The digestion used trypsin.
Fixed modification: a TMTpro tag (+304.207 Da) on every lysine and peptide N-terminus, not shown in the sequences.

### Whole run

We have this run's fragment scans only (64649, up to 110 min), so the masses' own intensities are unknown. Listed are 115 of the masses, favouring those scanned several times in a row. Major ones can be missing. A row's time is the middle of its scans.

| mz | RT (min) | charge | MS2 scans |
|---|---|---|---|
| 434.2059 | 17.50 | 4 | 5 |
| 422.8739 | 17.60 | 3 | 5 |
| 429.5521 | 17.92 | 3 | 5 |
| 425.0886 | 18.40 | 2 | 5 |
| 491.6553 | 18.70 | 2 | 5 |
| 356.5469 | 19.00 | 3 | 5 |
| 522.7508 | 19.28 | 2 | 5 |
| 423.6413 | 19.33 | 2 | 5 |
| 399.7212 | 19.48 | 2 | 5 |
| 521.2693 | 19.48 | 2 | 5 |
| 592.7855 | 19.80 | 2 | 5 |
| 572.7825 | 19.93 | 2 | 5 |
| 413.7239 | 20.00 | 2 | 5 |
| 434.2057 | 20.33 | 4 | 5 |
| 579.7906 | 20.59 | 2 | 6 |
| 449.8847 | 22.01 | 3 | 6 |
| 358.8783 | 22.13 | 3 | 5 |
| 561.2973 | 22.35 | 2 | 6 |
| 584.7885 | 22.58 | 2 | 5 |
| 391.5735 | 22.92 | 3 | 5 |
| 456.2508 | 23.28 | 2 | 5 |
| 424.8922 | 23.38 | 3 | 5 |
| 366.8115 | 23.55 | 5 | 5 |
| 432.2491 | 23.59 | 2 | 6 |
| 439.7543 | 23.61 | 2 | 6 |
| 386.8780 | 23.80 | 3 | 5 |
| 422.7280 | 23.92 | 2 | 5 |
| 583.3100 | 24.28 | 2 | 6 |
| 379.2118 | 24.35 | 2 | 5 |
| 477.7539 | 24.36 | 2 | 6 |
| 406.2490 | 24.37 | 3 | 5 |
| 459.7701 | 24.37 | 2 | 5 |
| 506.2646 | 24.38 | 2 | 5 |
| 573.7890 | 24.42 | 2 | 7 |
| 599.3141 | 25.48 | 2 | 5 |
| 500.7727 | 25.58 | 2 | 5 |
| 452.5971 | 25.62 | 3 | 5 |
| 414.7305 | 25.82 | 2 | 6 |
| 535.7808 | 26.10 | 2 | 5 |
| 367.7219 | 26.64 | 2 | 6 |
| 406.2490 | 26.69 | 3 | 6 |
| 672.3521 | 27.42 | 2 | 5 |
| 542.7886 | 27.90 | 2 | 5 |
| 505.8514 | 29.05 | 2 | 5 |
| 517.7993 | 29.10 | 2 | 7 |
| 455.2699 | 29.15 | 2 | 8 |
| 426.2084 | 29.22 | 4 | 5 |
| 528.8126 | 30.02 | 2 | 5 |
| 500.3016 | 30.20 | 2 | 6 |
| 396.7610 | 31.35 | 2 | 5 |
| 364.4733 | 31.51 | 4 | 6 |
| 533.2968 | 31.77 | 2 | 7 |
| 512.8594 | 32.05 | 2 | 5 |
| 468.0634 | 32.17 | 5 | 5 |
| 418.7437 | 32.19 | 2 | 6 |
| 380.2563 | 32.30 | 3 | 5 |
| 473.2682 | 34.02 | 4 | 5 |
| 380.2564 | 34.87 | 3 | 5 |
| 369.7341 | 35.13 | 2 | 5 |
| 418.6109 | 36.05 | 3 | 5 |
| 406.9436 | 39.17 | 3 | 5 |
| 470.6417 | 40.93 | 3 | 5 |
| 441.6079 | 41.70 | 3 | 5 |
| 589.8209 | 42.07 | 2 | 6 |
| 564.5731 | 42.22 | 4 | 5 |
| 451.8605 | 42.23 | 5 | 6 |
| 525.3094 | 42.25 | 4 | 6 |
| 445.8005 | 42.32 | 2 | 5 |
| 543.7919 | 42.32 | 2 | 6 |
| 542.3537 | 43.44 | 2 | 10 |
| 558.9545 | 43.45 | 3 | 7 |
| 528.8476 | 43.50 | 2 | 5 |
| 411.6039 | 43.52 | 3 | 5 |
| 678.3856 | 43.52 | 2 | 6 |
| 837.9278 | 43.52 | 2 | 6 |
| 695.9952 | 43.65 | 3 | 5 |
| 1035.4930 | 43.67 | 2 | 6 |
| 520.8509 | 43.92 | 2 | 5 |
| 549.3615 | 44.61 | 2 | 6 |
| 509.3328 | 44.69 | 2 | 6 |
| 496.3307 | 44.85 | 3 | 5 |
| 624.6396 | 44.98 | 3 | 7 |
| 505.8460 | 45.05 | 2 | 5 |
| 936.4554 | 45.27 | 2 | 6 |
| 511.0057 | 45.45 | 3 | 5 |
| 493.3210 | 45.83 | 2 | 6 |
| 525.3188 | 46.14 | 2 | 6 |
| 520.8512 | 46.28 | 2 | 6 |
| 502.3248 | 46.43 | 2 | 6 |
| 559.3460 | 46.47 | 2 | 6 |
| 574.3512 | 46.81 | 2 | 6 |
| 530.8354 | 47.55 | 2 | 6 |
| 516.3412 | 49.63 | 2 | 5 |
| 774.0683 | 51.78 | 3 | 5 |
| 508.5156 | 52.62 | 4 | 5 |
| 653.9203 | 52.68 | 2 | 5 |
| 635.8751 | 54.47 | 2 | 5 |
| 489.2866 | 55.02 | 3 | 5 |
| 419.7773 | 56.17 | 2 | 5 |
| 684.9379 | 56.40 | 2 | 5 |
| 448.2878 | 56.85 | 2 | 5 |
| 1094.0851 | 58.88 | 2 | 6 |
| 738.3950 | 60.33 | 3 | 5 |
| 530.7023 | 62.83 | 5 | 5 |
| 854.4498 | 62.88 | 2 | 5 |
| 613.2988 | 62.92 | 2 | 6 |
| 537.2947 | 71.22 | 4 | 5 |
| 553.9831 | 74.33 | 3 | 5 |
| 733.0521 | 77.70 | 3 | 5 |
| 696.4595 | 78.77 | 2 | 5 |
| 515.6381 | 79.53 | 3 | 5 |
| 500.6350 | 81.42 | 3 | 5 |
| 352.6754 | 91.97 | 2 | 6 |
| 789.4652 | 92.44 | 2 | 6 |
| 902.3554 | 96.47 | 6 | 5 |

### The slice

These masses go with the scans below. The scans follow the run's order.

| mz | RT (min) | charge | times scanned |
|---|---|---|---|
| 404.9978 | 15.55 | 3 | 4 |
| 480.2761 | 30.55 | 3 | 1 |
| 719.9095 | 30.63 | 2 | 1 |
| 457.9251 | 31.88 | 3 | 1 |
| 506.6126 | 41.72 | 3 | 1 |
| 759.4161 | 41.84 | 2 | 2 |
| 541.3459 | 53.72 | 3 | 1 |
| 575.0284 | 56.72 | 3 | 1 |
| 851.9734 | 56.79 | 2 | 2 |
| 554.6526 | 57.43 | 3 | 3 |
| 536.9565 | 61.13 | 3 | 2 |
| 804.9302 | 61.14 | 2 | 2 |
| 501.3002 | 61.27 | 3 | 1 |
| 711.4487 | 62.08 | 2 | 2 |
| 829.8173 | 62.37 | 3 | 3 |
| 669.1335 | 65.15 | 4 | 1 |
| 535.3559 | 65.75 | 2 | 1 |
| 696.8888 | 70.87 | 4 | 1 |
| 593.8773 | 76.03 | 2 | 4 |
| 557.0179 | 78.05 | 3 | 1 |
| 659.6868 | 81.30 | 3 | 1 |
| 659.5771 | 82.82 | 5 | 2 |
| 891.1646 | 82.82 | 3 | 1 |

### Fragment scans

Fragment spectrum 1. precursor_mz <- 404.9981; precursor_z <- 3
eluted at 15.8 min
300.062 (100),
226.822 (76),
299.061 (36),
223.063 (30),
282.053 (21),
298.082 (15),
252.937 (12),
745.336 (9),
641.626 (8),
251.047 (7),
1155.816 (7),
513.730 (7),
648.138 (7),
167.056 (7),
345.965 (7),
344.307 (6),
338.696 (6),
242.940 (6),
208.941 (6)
Peptide call: no confident match

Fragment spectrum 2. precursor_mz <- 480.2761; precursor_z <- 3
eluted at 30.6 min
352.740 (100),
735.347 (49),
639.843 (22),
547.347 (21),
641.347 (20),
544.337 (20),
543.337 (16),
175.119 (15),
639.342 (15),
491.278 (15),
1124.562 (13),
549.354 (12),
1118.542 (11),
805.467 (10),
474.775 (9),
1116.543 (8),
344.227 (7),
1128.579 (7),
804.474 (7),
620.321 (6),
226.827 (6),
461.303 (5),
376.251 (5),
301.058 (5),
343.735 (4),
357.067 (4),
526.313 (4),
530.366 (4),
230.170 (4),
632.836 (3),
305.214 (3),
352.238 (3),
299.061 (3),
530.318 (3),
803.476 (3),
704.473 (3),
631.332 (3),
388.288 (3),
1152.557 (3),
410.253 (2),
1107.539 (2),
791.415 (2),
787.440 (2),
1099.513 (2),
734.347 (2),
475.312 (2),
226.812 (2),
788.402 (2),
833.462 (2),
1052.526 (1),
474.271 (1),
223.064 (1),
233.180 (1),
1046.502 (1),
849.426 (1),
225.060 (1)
Peptide call: ADEDPKR
Confidence in the match: 0.98
Peak identities: 352.740 -> y3^2+, 735.347 -> b4, 175.119 -> y1, 491.278 -> b2, 474.775 -> y5^2+, 344.227 -> y3-NH3^2+, 620.321 -> b3, 376.251 -> b1, 305.214 -> cleaved tag, 704.473 -> y3, 410.253 -> y4^2+, 474.271 -> parent-H2O^3+

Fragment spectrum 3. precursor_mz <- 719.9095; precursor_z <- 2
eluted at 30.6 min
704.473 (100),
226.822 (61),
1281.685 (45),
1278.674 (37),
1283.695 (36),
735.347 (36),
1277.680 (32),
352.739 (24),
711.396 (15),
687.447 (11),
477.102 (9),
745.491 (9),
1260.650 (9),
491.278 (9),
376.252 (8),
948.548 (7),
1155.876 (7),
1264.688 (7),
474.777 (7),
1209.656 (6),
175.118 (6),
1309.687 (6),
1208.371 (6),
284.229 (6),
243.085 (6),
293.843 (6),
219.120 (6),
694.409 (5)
Same neutral mass as scan 2, in a different charge state and at about the same time. The peaks in common include scan 2's b1, b2, b4, y1, y3 and y5^2+.
Peptide call: ADEDPKR
Confidence in the match: 0.85
Peak identities: 704.473 -> y3, 735.347 -> b4, 711.396 -> parent-NH3^2+, 687.447 -> y3-NH3, 491.278 -> b2, 376.252 -> b1, 948.548 -> y5, 1264.688 -> b6, 474.777 -> y5^2+, 175.118 -> y1

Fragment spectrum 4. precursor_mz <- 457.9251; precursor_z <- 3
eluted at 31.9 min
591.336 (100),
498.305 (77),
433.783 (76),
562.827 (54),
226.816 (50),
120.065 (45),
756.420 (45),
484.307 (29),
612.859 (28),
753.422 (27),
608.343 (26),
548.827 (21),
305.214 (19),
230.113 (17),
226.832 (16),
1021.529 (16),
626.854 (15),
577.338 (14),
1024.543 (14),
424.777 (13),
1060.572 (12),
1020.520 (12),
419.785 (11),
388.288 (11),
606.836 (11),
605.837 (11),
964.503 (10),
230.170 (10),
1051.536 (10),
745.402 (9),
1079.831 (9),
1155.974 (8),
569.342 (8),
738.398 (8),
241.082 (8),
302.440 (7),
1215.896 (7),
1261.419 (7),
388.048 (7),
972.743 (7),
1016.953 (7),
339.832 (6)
Peptide call: EKEEGAT
Confidence in the match: 0.95
Peak identities: 591.336 -> b5^2+, 498.305 -> b3^2+, 433.783 -> b2^2+, 562.827 -> b4^2+, 120.065 -> y1, 305.214 -> cleaved tag, 230.113 -> y3-H2O, 626.854 -> b6^2+, 424.777 -> b2-H2O^2+

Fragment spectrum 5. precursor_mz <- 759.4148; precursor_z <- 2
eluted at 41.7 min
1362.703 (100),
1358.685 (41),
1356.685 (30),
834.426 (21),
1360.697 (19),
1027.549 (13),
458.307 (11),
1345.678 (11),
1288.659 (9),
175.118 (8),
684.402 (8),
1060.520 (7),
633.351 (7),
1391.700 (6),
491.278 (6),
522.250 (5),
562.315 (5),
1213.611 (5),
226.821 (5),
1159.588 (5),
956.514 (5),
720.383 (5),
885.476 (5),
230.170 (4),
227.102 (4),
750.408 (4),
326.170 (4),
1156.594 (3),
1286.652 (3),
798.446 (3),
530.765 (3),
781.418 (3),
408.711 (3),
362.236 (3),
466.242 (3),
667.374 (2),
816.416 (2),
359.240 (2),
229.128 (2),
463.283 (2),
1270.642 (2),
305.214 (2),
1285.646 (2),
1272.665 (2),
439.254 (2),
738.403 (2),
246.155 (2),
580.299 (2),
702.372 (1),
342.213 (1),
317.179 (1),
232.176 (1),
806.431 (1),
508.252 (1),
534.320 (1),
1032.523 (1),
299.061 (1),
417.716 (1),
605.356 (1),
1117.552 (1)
Peptide call: GEAASNPEVIAR
Confidence in the match: 0.99
Peak identities: 834.426 -> b6, 1027.549 -> y10, 458.307 -> y4, 175.118 -> y1, 684.402 -> y6, 1060.520 -> b8, 633.351 -> b4, 491.278 -> b2, 562.315 -> b3, 1159.588 -> b9, 956.514 -> y9, 720.383 -> b5, 885.476 -> y8, 750.408 -> parent-H2O^2+, 326.170 -> internal PEV, 1156.594 -> y11, 798.446 -> y7, 781.418 -> y7-NH3, 362.236 -> b1, 667.374 -> y6-NH3, 816.416 -> b6-H2O, 359.240 -> y3, 229.128 -> y2-NH3, 463.283 -> a2, 305.214 -> cleaved tag, 1272.665 -> b10, 439.254 -> internal PEVI, 246.155 -> y2, 702.372 -> b5-H2O, 342.213 -> y3-NH3, 806.431 -> a6, 534.320 -> a3, 1032.523 -> a8, 605.356 -> a4

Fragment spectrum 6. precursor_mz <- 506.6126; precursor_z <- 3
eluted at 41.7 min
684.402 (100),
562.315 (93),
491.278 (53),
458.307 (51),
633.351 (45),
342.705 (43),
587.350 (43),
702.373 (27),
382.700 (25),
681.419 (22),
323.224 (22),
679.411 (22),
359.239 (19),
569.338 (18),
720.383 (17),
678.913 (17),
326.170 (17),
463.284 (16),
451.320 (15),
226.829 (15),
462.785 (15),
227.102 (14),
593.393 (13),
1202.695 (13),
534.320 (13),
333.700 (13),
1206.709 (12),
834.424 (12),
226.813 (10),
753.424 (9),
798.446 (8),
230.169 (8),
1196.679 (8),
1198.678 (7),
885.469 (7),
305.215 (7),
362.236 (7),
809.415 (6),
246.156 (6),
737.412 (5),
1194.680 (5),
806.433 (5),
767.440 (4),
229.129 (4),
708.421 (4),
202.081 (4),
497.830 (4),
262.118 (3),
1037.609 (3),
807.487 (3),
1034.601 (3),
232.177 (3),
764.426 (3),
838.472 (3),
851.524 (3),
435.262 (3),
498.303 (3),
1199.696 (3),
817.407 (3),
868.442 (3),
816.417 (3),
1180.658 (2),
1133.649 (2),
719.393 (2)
Same neutral mass as scan 5, in a different charge state and at about the same time. Shared peaks include scan 5's b5, b6, y2, y3, y4, y6, y7 and y8.
Peptide call: GEAASNPEVIAR
Confidence in the match: 0.99
Peak identities: 684.402 -> y6, 562.315 -> b3, 491.278 -> b2, 458.307 -> y4, 633.351 -> b4, 342.705 -> y6^2+, 587.350 -> y5, 702.373 -> b5-H2O, 359.239 -> y3, 569.338 -> y5-H2O, 720.383 -> b5, 326.170 -> internal PEV, 463.284 -> a2, 227.102 -> internal PE, 534.320 -> a3, 333.700 -> y6-H2O^2+, 834.424 -> b6, 798.446 -> y7, 885.469 -> y8, 305.215 -> cleaved tag, 362.236 -> b1, 246.156 -> y2, 806.433 -> a6, 229.129 -> y2-NH3, 202.081 -> internal SN, 817.407 -> b6-NH3, 816.417 -> b6-H2O

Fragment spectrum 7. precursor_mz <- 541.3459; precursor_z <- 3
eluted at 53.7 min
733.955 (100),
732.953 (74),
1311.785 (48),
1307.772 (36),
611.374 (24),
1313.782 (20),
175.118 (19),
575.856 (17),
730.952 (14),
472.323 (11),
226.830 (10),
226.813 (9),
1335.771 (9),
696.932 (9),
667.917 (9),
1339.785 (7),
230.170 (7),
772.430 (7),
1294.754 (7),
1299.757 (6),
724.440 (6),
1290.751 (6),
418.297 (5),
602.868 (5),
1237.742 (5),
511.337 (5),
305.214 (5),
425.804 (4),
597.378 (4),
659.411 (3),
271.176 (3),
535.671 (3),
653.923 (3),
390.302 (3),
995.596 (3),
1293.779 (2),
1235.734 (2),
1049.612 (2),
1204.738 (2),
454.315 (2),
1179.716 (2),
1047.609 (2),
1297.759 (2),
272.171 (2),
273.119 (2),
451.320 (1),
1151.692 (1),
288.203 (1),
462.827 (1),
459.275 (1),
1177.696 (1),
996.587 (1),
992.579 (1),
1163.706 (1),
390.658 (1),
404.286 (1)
Peptide call: IKGNEAILR
Confidence in the match: 0.99
Peak identities: 611.374 -> b6^2+, 175.118 -> y1, 575.856 -> b5^2+, 472.323 -> y4, 667.917 -> b7^2+, 772.430 -> y7, 418.297 -> b1, 602.868 -> y8^2+, 511.337 -> b4^2+, 305.214 -> cleaved tag, 425.804 -> b2^2+, 271.176 -> y2-NH3, 535.671 -> parent-NH3^3+, 390.302 -> a1, 1204.738 -> y8, 454.315 -> b3^2+, 288.203 -> y2

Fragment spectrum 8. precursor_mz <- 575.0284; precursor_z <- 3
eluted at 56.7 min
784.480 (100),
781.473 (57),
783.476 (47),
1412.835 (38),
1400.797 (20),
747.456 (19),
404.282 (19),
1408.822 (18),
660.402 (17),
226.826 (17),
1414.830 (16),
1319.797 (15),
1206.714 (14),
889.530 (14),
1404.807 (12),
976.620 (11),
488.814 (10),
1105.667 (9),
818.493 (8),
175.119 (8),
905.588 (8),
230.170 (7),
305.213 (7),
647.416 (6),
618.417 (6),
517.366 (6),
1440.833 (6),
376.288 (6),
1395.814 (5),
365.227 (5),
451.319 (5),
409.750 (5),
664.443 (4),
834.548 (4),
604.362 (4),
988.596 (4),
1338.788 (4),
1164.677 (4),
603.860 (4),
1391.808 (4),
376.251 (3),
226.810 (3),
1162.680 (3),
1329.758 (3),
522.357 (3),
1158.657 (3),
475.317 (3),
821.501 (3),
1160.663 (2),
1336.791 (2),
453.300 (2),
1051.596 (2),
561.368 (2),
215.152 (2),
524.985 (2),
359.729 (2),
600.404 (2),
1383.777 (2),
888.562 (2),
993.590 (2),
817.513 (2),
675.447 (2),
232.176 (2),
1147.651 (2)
Peptide call: VLTEAAVAGKR
Confidence in the match: 0.99
Peak identities: 747.456 -> b4, 404.282 -> b1, 660.402 -> y10^2+, 1319.797 -> y10, 1206.714 -> y9, 889.530 -> b6, 976.620 -> y7, 488.814 -> y7^2+, 1105.667 -> y8, 818.493 -> b5, 175.119 -> y1, 905.588 -> y6, 305.213 -> cleaved tag, 647.416 -> y3-NH3, 618.417 -> b3, 517.366 -> b2, 376.288 -> a1, 664.443 -> y3, 834.548 -> y5, 604.362 -> y9^2+ isotope, 988.596 -> b7, 603.860 -> y9^2+, 453.300 -> y6^2+, 561.368 -> internal AGK, 359.729 -> y4-NH3^2+, 600.404 -> b3-H2O, 888.562 -> y6-NH3

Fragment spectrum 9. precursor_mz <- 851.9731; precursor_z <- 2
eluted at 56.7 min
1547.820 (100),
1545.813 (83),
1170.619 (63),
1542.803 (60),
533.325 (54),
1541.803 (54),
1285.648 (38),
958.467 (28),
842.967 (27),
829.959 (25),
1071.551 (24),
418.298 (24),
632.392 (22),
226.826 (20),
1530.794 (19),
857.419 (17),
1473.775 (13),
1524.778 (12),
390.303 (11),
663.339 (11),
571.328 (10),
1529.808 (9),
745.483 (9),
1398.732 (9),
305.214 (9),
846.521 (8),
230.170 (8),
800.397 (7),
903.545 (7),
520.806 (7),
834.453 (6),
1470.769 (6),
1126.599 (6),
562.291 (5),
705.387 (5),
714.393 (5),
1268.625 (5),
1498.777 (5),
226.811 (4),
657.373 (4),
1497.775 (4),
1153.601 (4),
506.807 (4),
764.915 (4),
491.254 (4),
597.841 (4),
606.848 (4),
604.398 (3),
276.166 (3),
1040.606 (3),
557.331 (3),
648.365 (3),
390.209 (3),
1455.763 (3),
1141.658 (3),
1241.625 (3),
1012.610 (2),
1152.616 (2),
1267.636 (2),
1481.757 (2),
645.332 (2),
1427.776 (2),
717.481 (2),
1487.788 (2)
Peptide call: LDVLTGHTATNTR
Confidence in the match: 0.99
Peak identities: 1170.619 -> y11, 533.325 -> b2, 1285.648 -> y12, 958.467 -> y9, 842.967 -> parent-H2O^2+, 1071.551 -> y10, 418.298 -> b1, 632.392 -> b3, 857.419 -> y8, 390.303 -> a1, 663.339 -> y6, 571.328 -> b8^2+, 745.483 -> b4, 305.214 -> cleaved tag, 846.521 -> b5, 800.397 -> y7, 903.545 -> b6, 520.806 -> b7^2+, 562.291 -> y5, 705.387 -> b11-H2O^2+, 714.393 -> b11^2+, 1268.625 -> y12-NH3, 657.373 -> b10^2+, 1153.601 -> y11-NH3, 764.915 -> b12^2+, 491.254 -> y4, 597.841 -> b9-H2O^2+, 606.848 -> b9^2+, 604.398 -> a3, 276.166 -> y2, 1040.606 -> b7, 648.365 -> b10-H2O^2+, 390.209 -> y3, 1141.658 -> b8, 1012.610 -> a7, 1152.616 -> y11-H2O, 1267.636 -> y12-H2O, 645.332 -> y6-H2O, 1427.776 -> b11, 717.481 -> a4

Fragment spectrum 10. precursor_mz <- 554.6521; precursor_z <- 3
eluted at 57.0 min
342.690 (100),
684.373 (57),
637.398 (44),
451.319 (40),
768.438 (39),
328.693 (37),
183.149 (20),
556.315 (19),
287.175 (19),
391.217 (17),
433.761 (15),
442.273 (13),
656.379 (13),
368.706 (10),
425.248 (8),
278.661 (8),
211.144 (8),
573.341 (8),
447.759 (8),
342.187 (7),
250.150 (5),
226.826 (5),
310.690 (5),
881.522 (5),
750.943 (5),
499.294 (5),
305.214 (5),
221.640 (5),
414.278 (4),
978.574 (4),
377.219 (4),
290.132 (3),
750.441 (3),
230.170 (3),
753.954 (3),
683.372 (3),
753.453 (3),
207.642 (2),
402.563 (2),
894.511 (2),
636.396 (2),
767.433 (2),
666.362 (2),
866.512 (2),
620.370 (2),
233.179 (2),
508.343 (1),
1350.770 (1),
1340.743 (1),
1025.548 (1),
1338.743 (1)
Peptide call: HGGQPIMWK
Confidence in the match: 0.99
Peak identities: 342.690 -> b4^2+, 684.373 -> b4, 637.398 -> y2, 451.319 -> y1, 768.438 -> y3, 183.149 -> internal PI-CO, 556.315 -> b3, 391.217 -> b5^2+, 442.273 -> b1, 656.379 -> a4, 278.661 -> b3^2+, 211.144 -> internal PI, 447.759 -> b6^2+, 250.150 -> b2^2+, 310.690 -> y2-NH3^2+, 881.522 -> y4, 499.294 -> b2, 305.214 -> cleaved tag, 221.640 -> b1^2+, 414.278 -> a1, 978.574 -> y5, 894.511 -> b6, 666.362 -> b4-H2O, 866.512 -> a6, 620.370 -> y2-NH3, 1025.548 -> b7

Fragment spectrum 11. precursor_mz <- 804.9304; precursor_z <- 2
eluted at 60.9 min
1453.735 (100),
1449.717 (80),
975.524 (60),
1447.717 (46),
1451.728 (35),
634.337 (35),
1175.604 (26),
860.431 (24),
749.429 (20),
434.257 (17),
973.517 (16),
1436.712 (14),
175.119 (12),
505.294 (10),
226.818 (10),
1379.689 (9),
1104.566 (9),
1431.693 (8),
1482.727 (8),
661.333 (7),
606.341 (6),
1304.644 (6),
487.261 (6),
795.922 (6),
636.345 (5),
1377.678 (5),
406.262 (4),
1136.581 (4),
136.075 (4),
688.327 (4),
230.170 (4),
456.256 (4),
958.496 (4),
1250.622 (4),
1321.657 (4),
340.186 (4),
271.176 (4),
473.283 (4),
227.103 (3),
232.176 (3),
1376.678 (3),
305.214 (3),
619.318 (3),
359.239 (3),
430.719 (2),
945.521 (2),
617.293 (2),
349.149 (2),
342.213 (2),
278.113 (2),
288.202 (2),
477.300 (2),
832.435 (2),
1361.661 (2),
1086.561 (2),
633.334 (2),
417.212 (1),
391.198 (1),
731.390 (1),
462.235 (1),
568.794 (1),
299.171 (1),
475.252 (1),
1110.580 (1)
Peptide call: EAEPEIYNAIR
Confidence in the match: 0.99
Peak identities: 975.524 -> y8, 634.337 -> b3, 1175.604 -> y10, 860.431 -> b5, 749.429 -> y6, 434.257 -> b1, 973.517 -> b6, 175.119 -> y1, 505.294 -> b2, 1104.566 -> y9, 606.341 -> a3, 795.922 -> parent-H2O^2+, 636.345 -> y5, 406.262 -> a1, 1136.581 -> b7, 136.075 -> imm(Y), 688.327 -> internal PEIYNA, 456.256 -> y4-NH3, 958.496 -> y8-NH3, 1250.622 -> b8, 1321.657 -> b9, 340.186 -> internal PEI, 271.176 -> y2-NH3, 473.283 -> y4, 227.103 -> internal EP, 305.214 -> cleaved tag, 619.318 -> y5-NH3, 359.239 -> y3, 945.521 -> a6, 617.293 -> internal PEIYN, 349.149 -> internal YNA, 342.213 -> y3-NH3, 278.113 -> internal YN, 288.202 -> y2, 477.300 -> a2, 832.435 -> a5, 1086.561 -> y9-H2O, 391.198 -> internal IYN, 731.390 -> b4, 462.235 -> internal IYNA, 299.171 -> internal NAI

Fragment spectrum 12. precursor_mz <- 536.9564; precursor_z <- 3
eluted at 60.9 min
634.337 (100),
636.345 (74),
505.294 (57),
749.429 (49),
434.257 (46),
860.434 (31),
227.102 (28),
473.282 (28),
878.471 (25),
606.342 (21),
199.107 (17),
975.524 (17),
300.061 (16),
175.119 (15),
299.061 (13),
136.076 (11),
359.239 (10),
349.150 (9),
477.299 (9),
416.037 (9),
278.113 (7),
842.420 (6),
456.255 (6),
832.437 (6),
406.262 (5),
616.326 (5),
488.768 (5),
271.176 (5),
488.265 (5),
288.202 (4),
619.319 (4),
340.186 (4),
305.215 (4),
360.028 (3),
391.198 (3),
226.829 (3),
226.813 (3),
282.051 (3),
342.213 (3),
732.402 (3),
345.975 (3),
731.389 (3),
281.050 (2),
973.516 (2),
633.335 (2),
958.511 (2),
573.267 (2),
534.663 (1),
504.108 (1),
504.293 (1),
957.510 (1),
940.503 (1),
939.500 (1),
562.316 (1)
The same neutral mass as scan 11, in a different charge state and at about the same time. The peaks in common include scan 11's b6, y1, y2, y3, y4, y5, y6 and y8.
Peptide call: EAEPEIYNAIR
Confidence in the match: 0.99
Peak identities: 634.337 -> b3, 636.345 -> y5, 505.294 -> b2, 749.429 -> y6, 434.257 -> b1, 860.434 -> b5, 227.102 -> internal EP, 473.282 -> y4, 878.471 -> y7, 606.342 -> a3, 199.107 -> internal EP-CO, 975.524 -> y8, 175.119 -> y1, 136.076 -> imm(Y), 359.239 -> y3, 349.150 -> internal YNA, 477.299 -> a2, 278.113 -> internal YN, 842.420 -> b5-H2O, 456.255 -> y4-NH3, 832.437 -> a5, 406.262 -> a1, 616.326 -> b3-H2O, 488.768 -> y8^2+ isotope, 271.176 -> y2-NH3, 488.265 -> y8^2+, 288.202 -> y2, 619.319 -> y5-NH3, 340.186 -> internal PEI, 305.215 -> cleaved tag, 391.198 -> internal IYN, 342.213 -> y3-NH3, 732.402 -> y6-NH3, 731.389 -> b4, 973.516 -> b6, 957.510 -> y8-H2O

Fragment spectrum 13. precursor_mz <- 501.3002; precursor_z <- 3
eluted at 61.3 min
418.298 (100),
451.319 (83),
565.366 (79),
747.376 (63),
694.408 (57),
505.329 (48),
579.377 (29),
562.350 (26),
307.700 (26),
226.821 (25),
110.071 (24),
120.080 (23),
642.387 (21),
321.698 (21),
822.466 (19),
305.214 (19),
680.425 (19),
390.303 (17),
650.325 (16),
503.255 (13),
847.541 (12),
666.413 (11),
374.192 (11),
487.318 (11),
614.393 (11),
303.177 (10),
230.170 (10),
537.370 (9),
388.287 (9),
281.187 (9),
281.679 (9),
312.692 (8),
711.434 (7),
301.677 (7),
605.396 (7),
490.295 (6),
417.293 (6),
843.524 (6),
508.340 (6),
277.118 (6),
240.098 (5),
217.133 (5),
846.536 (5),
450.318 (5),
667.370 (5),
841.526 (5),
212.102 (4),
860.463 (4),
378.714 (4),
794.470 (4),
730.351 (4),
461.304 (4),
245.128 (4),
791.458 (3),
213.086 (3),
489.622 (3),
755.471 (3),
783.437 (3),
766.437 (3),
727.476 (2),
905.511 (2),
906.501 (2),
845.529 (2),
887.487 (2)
Peptide call: LFEQTQK
Confidence in the match: 0.98
Peak identities: 418.298 -> b1, 451.319 -> y1, 565.366 -> b2, 694.408 -> b3, 579.377 -> y2, 562.350 -> y2-NH3, 120.080 -> imm(F), 822.466 -> b4, 305.214 -> cleaved tag, 680.425 -> y3, 390.303 -> a1, 666.413 -> a3, 537.370 -> a2, 281.679 -> y2-NH3^2+, 277.118 -> internal FE, 794.470 -> a4, 791.458 -> y4-NH3, 905.511 -> b5-H2O

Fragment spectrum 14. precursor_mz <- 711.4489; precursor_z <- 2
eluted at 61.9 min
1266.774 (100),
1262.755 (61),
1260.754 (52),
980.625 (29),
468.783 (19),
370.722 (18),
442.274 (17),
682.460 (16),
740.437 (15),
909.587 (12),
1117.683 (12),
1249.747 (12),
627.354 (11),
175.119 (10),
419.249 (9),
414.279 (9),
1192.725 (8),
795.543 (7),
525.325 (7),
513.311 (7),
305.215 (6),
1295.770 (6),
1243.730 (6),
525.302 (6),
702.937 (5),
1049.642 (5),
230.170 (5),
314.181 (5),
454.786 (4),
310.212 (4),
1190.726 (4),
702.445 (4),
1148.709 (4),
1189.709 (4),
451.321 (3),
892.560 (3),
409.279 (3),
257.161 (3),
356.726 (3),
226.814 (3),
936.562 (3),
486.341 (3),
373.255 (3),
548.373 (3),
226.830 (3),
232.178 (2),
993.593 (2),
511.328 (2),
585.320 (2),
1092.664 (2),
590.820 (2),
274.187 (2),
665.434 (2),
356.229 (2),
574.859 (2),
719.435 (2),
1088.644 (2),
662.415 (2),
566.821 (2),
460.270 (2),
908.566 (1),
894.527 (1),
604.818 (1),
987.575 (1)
Peptide call: HANLPVLVVR
Confidence in the match: 0.99
Peak identities: 980.625 -> y9, 468.783 -> b6^2+, 442.274 -> b1, 682.460 -> y6, 740.437 -> b4, 909.587 -> y8, 627.354 -> b3, 175.119 -> y1, 419.249 -> b5^2+, 414.279 -> a1, 795.543 -> y7, 525.325 -> b7^2+, 513.311 -> b2, 305.215 -> cleaved tag, 702.937 -> parent-NH3^2+, 1049.642 -> b7, 310.212 -> internal LPV, 702.445 -> parent-H2O^2+, 1148.709 -> b8, 892.560 -> y8-NH3, 409.279 -> internal PVLV, 257.161 -> y2-NH3, 936.562 -> b6, 486.341 -> y4, 373.255 -> y3, 274.187 -> y2, 665.434 -> y6-NH3, 356.229 -> y3-NH3, 574.859 -> b8^2+, 460.270 -> b6-NH3^2+, 908.566 -> a6

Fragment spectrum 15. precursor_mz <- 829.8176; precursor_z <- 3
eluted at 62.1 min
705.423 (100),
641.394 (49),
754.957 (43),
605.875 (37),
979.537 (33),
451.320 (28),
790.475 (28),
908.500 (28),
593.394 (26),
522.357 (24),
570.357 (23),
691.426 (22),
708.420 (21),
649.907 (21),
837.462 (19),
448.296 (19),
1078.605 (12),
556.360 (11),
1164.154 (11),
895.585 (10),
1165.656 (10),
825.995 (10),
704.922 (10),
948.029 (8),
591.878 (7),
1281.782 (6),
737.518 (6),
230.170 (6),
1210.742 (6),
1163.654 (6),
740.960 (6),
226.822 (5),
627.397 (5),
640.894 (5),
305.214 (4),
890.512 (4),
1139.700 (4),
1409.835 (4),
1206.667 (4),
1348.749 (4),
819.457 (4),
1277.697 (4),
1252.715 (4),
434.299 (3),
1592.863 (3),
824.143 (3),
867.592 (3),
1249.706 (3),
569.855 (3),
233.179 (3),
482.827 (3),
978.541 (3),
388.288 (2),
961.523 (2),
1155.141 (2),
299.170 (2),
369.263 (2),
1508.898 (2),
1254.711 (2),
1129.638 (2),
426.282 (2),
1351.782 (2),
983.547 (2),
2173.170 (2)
Peptide call: KGTPFAAQVAAEDAAK
Confidence in the match: 0.99
Peak identities: 705.423 -> b8^2+, 641.394 -> b7^2+, 754.957 -> b9^2+, 605.875 -> b6^2+, 979.537 -> y7, 451.320 -> y1, 790.475 -> b10^2+, 908.500 -> y6, 593.394 -> y3, 522.357 -> y2, 570.357 -> b5^2+, 708.420 -> y4, 837.462 -> y5, 448.296 -> b3^2+, 1078.605 -> y8, 895.585 -> b3, 825.995 -> b11^2+, 948.029 -> b13^2+, 1281.782 -> b7, 737.518 -> b1, 1210.742 -> b6, 305.214 -> cleaved tag, 890.512 -> b12^2+, 1139.700 -> b5, 1409.835 -> b8, 1206.667 -> y9, 1348.749 -> y11, 819.457 -> y5-H2O, 1277.697 -> y10, 1592.863 -> y13, 824.143 -> parent-NH3^3+, 867.592 -> a3, 961.523 -> y7-H2O, 299.170 -> internal AQV, 369.263 -> b1^2+, 1508.898 -> b9, 983.547 -> b14^2+

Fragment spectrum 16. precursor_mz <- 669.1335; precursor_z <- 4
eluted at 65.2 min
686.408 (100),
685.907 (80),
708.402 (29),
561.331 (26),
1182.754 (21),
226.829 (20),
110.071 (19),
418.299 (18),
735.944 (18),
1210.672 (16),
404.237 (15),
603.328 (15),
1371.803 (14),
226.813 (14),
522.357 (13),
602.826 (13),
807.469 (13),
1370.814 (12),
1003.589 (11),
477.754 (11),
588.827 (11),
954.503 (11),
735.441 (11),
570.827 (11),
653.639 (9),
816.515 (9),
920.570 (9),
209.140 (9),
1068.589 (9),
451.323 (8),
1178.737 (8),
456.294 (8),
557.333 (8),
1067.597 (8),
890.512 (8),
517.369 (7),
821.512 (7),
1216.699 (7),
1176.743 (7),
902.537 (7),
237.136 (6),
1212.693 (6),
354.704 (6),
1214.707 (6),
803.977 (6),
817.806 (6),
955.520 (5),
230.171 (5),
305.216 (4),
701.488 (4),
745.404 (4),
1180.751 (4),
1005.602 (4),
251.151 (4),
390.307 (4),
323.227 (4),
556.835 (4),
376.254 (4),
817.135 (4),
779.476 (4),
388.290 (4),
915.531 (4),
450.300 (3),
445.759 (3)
Peptide call: AGQFVM[Oxidation]LHVPQGEAKPALR
Confidence in the match: 0.99
Peak identities: 686.408 -> y10^2+ isotope, 685.907 -> y10^2+, 708.402 -> b4, 561.331 -> b3, 110.071 -> imm(H), 735.944 -> y11^2+ isotope, 603.328 -> b8^2+ isotope, 602.826 -> b8^2+, 807.469 -> b5, 1370.814 -> y10, 1003.589 -> b7-CH4SO, 954.503 -> b6, 735.441 -> y11^2+, 456.294 -> y4, 1067.597 -> b7, 890.512 -> b6-CH4SO, 803.977 -> y12^2+, 305.216 -> cleaved tag, 376.254 -> b1, 779.476 -> a5

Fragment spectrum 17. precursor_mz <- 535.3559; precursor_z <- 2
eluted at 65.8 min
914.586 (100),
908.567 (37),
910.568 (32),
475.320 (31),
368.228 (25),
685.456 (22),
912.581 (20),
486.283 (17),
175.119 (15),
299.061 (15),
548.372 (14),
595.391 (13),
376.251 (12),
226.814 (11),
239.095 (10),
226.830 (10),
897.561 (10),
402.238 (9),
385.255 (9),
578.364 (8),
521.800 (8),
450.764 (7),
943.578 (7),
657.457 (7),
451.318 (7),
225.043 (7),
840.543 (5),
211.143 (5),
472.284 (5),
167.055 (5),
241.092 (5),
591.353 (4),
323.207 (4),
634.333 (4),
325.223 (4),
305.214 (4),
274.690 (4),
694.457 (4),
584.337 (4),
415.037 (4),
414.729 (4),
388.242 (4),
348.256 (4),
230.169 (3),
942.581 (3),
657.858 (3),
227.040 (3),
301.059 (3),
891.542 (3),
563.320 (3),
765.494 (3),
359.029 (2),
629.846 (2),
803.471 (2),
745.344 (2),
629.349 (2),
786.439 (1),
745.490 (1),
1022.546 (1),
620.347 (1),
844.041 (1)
Peptide call: AVPLPLR
Confidence in the match: 0.90
Peak identities: 475.320 -> b2, 368.228 -> y3-NH3, 685.456 -> b4, 175.119 -> y1, 595.391 -> y5, 376.251 -> b1, 385.255 -> y3, 578.364 -> y5-NH3, 657.457 -> a4, 305.214 -> cleaved tag, 694.457 -> y6, 348.256 -> a1

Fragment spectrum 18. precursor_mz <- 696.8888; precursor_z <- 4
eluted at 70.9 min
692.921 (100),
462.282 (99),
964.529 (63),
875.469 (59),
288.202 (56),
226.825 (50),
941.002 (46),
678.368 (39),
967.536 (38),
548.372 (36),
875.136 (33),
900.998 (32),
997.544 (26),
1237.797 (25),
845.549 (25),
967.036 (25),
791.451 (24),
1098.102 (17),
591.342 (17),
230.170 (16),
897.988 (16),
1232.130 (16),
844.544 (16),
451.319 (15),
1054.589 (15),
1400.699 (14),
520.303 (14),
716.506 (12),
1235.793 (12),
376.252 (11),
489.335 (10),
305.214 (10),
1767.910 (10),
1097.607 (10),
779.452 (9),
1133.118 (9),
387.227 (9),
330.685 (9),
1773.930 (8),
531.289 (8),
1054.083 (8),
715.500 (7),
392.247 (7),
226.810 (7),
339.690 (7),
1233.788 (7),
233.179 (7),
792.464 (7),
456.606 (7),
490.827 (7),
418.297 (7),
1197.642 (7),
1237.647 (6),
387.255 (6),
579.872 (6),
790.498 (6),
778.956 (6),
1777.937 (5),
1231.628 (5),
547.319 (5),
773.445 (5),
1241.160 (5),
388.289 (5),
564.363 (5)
Peptide call: SQASLLSMYDPERLKGPQR
Confidence in the match: 0.90
Peak identities: 692.921 -> y9^2+, 462.282 -> y9^3+, 941.002 -> y13^2+, 678.368 -> b4, 997.544 -> y14^2+, 791.451 -> b5, 1098.102 -> y16^2+ isotope, 591.342 -> b3, 1054.589 -> y15^2+ isotope, 1400.699 -> b10, 520.303 -> b2, 305.214 -> cleaved tag, 1097.607 -> y16^2+, 1133.118 -> y17^2+, 1054.083 -> y15^2+, 392.247 -> b1, 579.872 -> y7^2+, 773.445 -> b5-H2O

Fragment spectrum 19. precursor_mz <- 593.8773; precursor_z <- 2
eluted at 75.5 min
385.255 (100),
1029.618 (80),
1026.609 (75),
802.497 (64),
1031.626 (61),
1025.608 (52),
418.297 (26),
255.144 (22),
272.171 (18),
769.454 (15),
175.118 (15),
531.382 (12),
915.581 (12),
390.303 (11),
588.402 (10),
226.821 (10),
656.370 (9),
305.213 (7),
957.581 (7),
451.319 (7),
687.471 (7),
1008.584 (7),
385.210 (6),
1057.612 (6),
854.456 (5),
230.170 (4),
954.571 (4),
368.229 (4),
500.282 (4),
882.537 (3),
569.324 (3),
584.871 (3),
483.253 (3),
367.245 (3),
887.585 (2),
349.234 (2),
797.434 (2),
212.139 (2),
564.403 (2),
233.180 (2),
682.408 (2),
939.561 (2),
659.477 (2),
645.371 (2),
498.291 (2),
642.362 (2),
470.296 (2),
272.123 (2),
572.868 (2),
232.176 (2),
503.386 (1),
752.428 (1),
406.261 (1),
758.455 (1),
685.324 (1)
Peptide call: ILGVDLPR
Confidence in the match: 0.50
Alternative assignments: LLGVDLPR, probability 0.50
The I/L forms fit the peaks equally well.
Peak identities, taking the likeliest candidate: 385.255 -> y3, 802.497 -> b5, 418.297 -> b1, 255.144 -> y2-NH3, 272.171 -> y2, 769.454 -> y7, 175.118 -> y1, 531.382 -> b2, 915.581 -> b6, 390.303 -> a1, 588.402 -> b3, 656.370 -> y6, 305.213 -> cleaved tag, 687.471 -> b4, 385.210 -> internal LGVD, 368.229 -> y3-NH3, 500.282 -> y4, 584.871 -> parent-H2O^2+, 483.253 -> y4-NH3, 367.245 -> y3-H2O, 887.585 -> a6, 659.477 -> a4, 272.123 -> internal GVD, 503.386 -> a2, 752.428 -> y7-NH3

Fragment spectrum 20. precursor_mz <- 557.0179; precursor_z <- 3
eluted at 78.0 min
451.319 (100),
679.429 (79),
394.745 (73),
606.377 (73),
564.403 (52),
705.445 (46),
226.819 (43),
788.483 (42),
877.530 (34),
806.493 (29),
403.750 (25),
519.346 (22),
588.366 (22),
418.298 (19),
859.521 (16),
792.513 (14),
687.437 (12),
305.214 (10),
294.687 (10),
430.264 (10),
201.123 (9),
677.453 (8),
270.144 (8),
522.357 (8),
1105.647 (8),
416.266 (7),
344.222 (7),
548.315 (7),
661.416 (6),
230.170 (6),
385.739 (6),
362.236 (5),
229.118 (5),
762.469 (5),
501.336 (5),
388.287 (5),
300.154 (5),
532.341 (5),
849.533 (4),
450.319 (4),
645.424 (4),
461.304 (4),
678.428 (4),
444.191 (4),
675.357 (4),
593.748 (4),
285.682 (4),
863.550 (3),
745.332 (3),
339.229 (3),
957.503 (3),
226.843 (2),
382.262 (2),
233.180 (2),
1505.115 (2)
Peptide call: LTSVTAIDLK
Confidence in the match: 0.99
Peak identities: 451.319 -> y1, 679.429 -> y3, 606.377 -> b3, 564.403 -> y2, 705.445 -> b4, 788.483 -> b5-H2O, 877.530 -> b6, 806.493 -> b5, 519.346 -> b2, 588.366 -> b3-H2O, 418.298 -> b1, 859.521 -> b6-H2O, 792.513 -> y4, 687.437 -> b4-H2O, 305.214 -> cleaved tag, 201.123 -> internal VT, 677.453 -> a4, 1105.647 -> b8, 661.416 -> y3-H2O, 229.118 -> internal ID, 501.336 -> b2-H2O, 300.154 -> internal AID, 532.341 -> y7^2+, 849.533 -> a6, 863.550 -> y5

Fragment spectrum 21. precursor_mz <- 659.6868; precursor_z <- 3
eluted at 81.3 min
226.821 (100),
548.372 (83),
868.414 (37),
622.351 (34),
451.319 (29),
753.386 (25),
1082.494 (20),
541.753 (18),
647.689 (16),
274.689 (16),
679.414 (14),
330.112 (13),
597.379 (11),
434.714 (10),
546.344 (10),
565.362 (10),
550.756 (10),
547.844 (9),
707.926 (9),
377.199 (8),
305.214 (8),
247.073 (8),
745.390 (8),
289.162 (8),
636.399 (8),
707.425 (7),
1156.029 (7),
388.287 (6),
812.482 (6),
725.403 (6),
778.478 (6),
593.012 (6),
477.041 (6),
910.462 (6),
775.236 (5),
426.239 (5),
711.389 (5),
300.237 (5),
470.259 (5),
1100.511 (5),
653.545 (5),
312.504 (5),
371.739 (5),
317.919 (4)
Peptide call: GPYMDMTVVMPK
Confidence in the match: 0.99
Peak identities: 548.372 -> y2, 868.414 -> b5, 622.351 -> b3, 451.319 -> y1, 753.386 -> b4, 1082.494 -> b7-H2O, 274.689 -> y2^2+, 679.414 -> y3, 305.214 -> cleaved tag, 247.073 -> internal MD, 778.478 -> y4, 1100.511 -> b7

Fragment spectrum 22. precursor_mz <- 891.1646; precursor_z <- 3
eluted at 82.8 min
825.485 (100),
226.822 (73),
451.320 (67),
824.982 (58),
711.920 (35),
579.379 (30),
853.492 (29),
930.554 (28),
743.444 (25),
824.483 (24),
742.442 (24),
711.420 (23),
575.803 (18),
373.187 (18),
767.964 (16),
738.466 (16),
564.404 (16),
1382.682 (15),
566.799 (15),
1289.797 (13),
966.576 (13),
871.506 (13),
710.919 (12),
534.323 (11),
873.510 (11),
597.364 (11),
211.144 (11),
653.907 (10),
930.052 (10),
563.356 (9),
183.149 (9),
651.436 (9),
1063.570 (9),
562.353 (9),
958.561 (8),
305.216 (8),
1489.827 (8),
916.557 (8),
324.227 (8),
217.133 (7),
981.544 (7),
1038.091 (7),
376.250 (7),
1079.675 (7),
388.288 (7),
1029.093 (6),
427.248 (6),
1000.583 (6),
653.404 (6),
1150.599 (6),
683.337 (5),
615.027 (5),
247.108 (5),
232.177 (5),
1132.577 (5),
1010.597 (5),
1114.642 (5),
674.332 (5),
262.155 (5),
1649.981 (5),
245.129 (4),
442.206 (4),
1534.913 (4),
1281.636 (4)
Peptide call: LGNGTTTNSMTPILIDSSIK
Confidence in the match: 0.99
Peak identities: 451.320 -> y1, 853.492 -> y5, 738.466 -> y4, 564.404 -> y2, 1382.682 -> b11, 1289.797 -> y9, 966.576 -> y6, 651.436 -> y3, 1063.570 -> b8, 305.216 -> cleaved tag, 324.227 -> internal PIL, 1079.675 -> y7, 427.248 -> y5^2+, 1150.599 -> b9, 1132.577 -> b9-H2O, 1281.636 -> b10

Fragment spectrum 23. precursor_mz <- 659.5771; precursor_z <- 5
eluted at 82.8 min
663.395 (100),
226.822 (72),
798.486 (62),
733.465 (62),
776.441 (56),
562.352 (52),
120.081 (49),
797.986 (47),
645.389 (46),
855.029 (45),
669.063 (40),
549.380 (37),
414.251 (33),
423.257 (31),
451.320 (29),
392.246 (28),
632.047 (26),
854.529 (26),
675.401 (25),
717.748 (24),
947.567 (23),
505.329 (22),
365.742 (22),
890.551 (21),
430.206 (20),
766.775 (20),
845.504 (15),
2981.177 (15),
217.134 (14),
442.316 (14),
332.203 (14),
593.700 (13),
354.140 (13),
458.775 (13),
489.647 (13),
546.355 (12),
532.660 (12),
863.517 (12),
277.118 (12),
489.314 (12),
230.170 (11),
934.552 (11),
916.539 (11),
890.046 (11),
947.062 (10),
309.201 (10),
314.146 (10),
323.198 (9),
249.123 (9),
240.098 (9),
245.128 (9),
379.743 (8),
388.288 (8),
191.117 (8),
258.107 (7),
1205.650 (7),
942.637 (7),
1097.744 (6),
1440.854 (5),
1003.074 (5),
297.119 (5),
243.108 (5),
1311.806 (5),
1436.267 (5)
Peptide call: no confident match

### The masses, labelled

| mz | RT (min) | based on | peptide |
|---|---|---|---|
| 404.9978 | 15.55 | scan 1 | not assigned |
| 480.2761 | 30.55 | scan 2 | ADEDPKR |
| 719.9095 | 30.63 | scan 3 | ADEDPKR |
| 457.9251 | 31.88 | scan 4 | EKEEGAT |
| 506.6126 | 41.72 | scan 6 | GEAASNPEVIAR |
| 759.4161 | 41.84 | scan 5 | GEAASNPEVIAR |
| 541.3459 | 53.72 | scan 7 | IKGNEAILR |
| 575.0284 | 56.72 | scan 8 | VLTEAAVAGKR |
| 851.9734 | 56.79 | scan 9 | LDVLTGHTATNTR |
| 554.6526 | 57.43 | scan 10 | HGGQPIMWK |
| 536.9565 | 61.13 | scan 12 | EAEPEIYNAIR |
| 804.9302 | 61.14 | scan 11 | EAEPEIYNAIR |
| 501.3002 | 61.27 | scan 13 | LFEQTQK |
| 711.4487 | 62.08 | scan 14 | HANLPVLVVR |
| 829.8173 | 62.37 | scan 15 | KGTPFAAQVAAEDAAK |
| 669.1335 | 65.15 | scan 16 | AGQFVM[Oxidation]LHVPQGEAKPALR |
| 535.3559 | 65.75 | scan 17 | AVPLPLR |
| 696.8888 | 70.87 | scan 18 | SQASLLSMYDPERLKGPQR |
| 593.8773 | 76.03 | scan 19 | ILGVDLPR (I or L uncertain) |
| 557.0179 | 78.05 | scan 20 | LTSVTAIDLK |
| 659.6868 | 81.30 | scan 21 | GPYMDMTVVMPK |
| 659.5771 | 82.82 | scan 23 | not assigned |
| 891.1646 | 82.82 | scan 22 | LGNGTTTNSMTPILIDSSIK |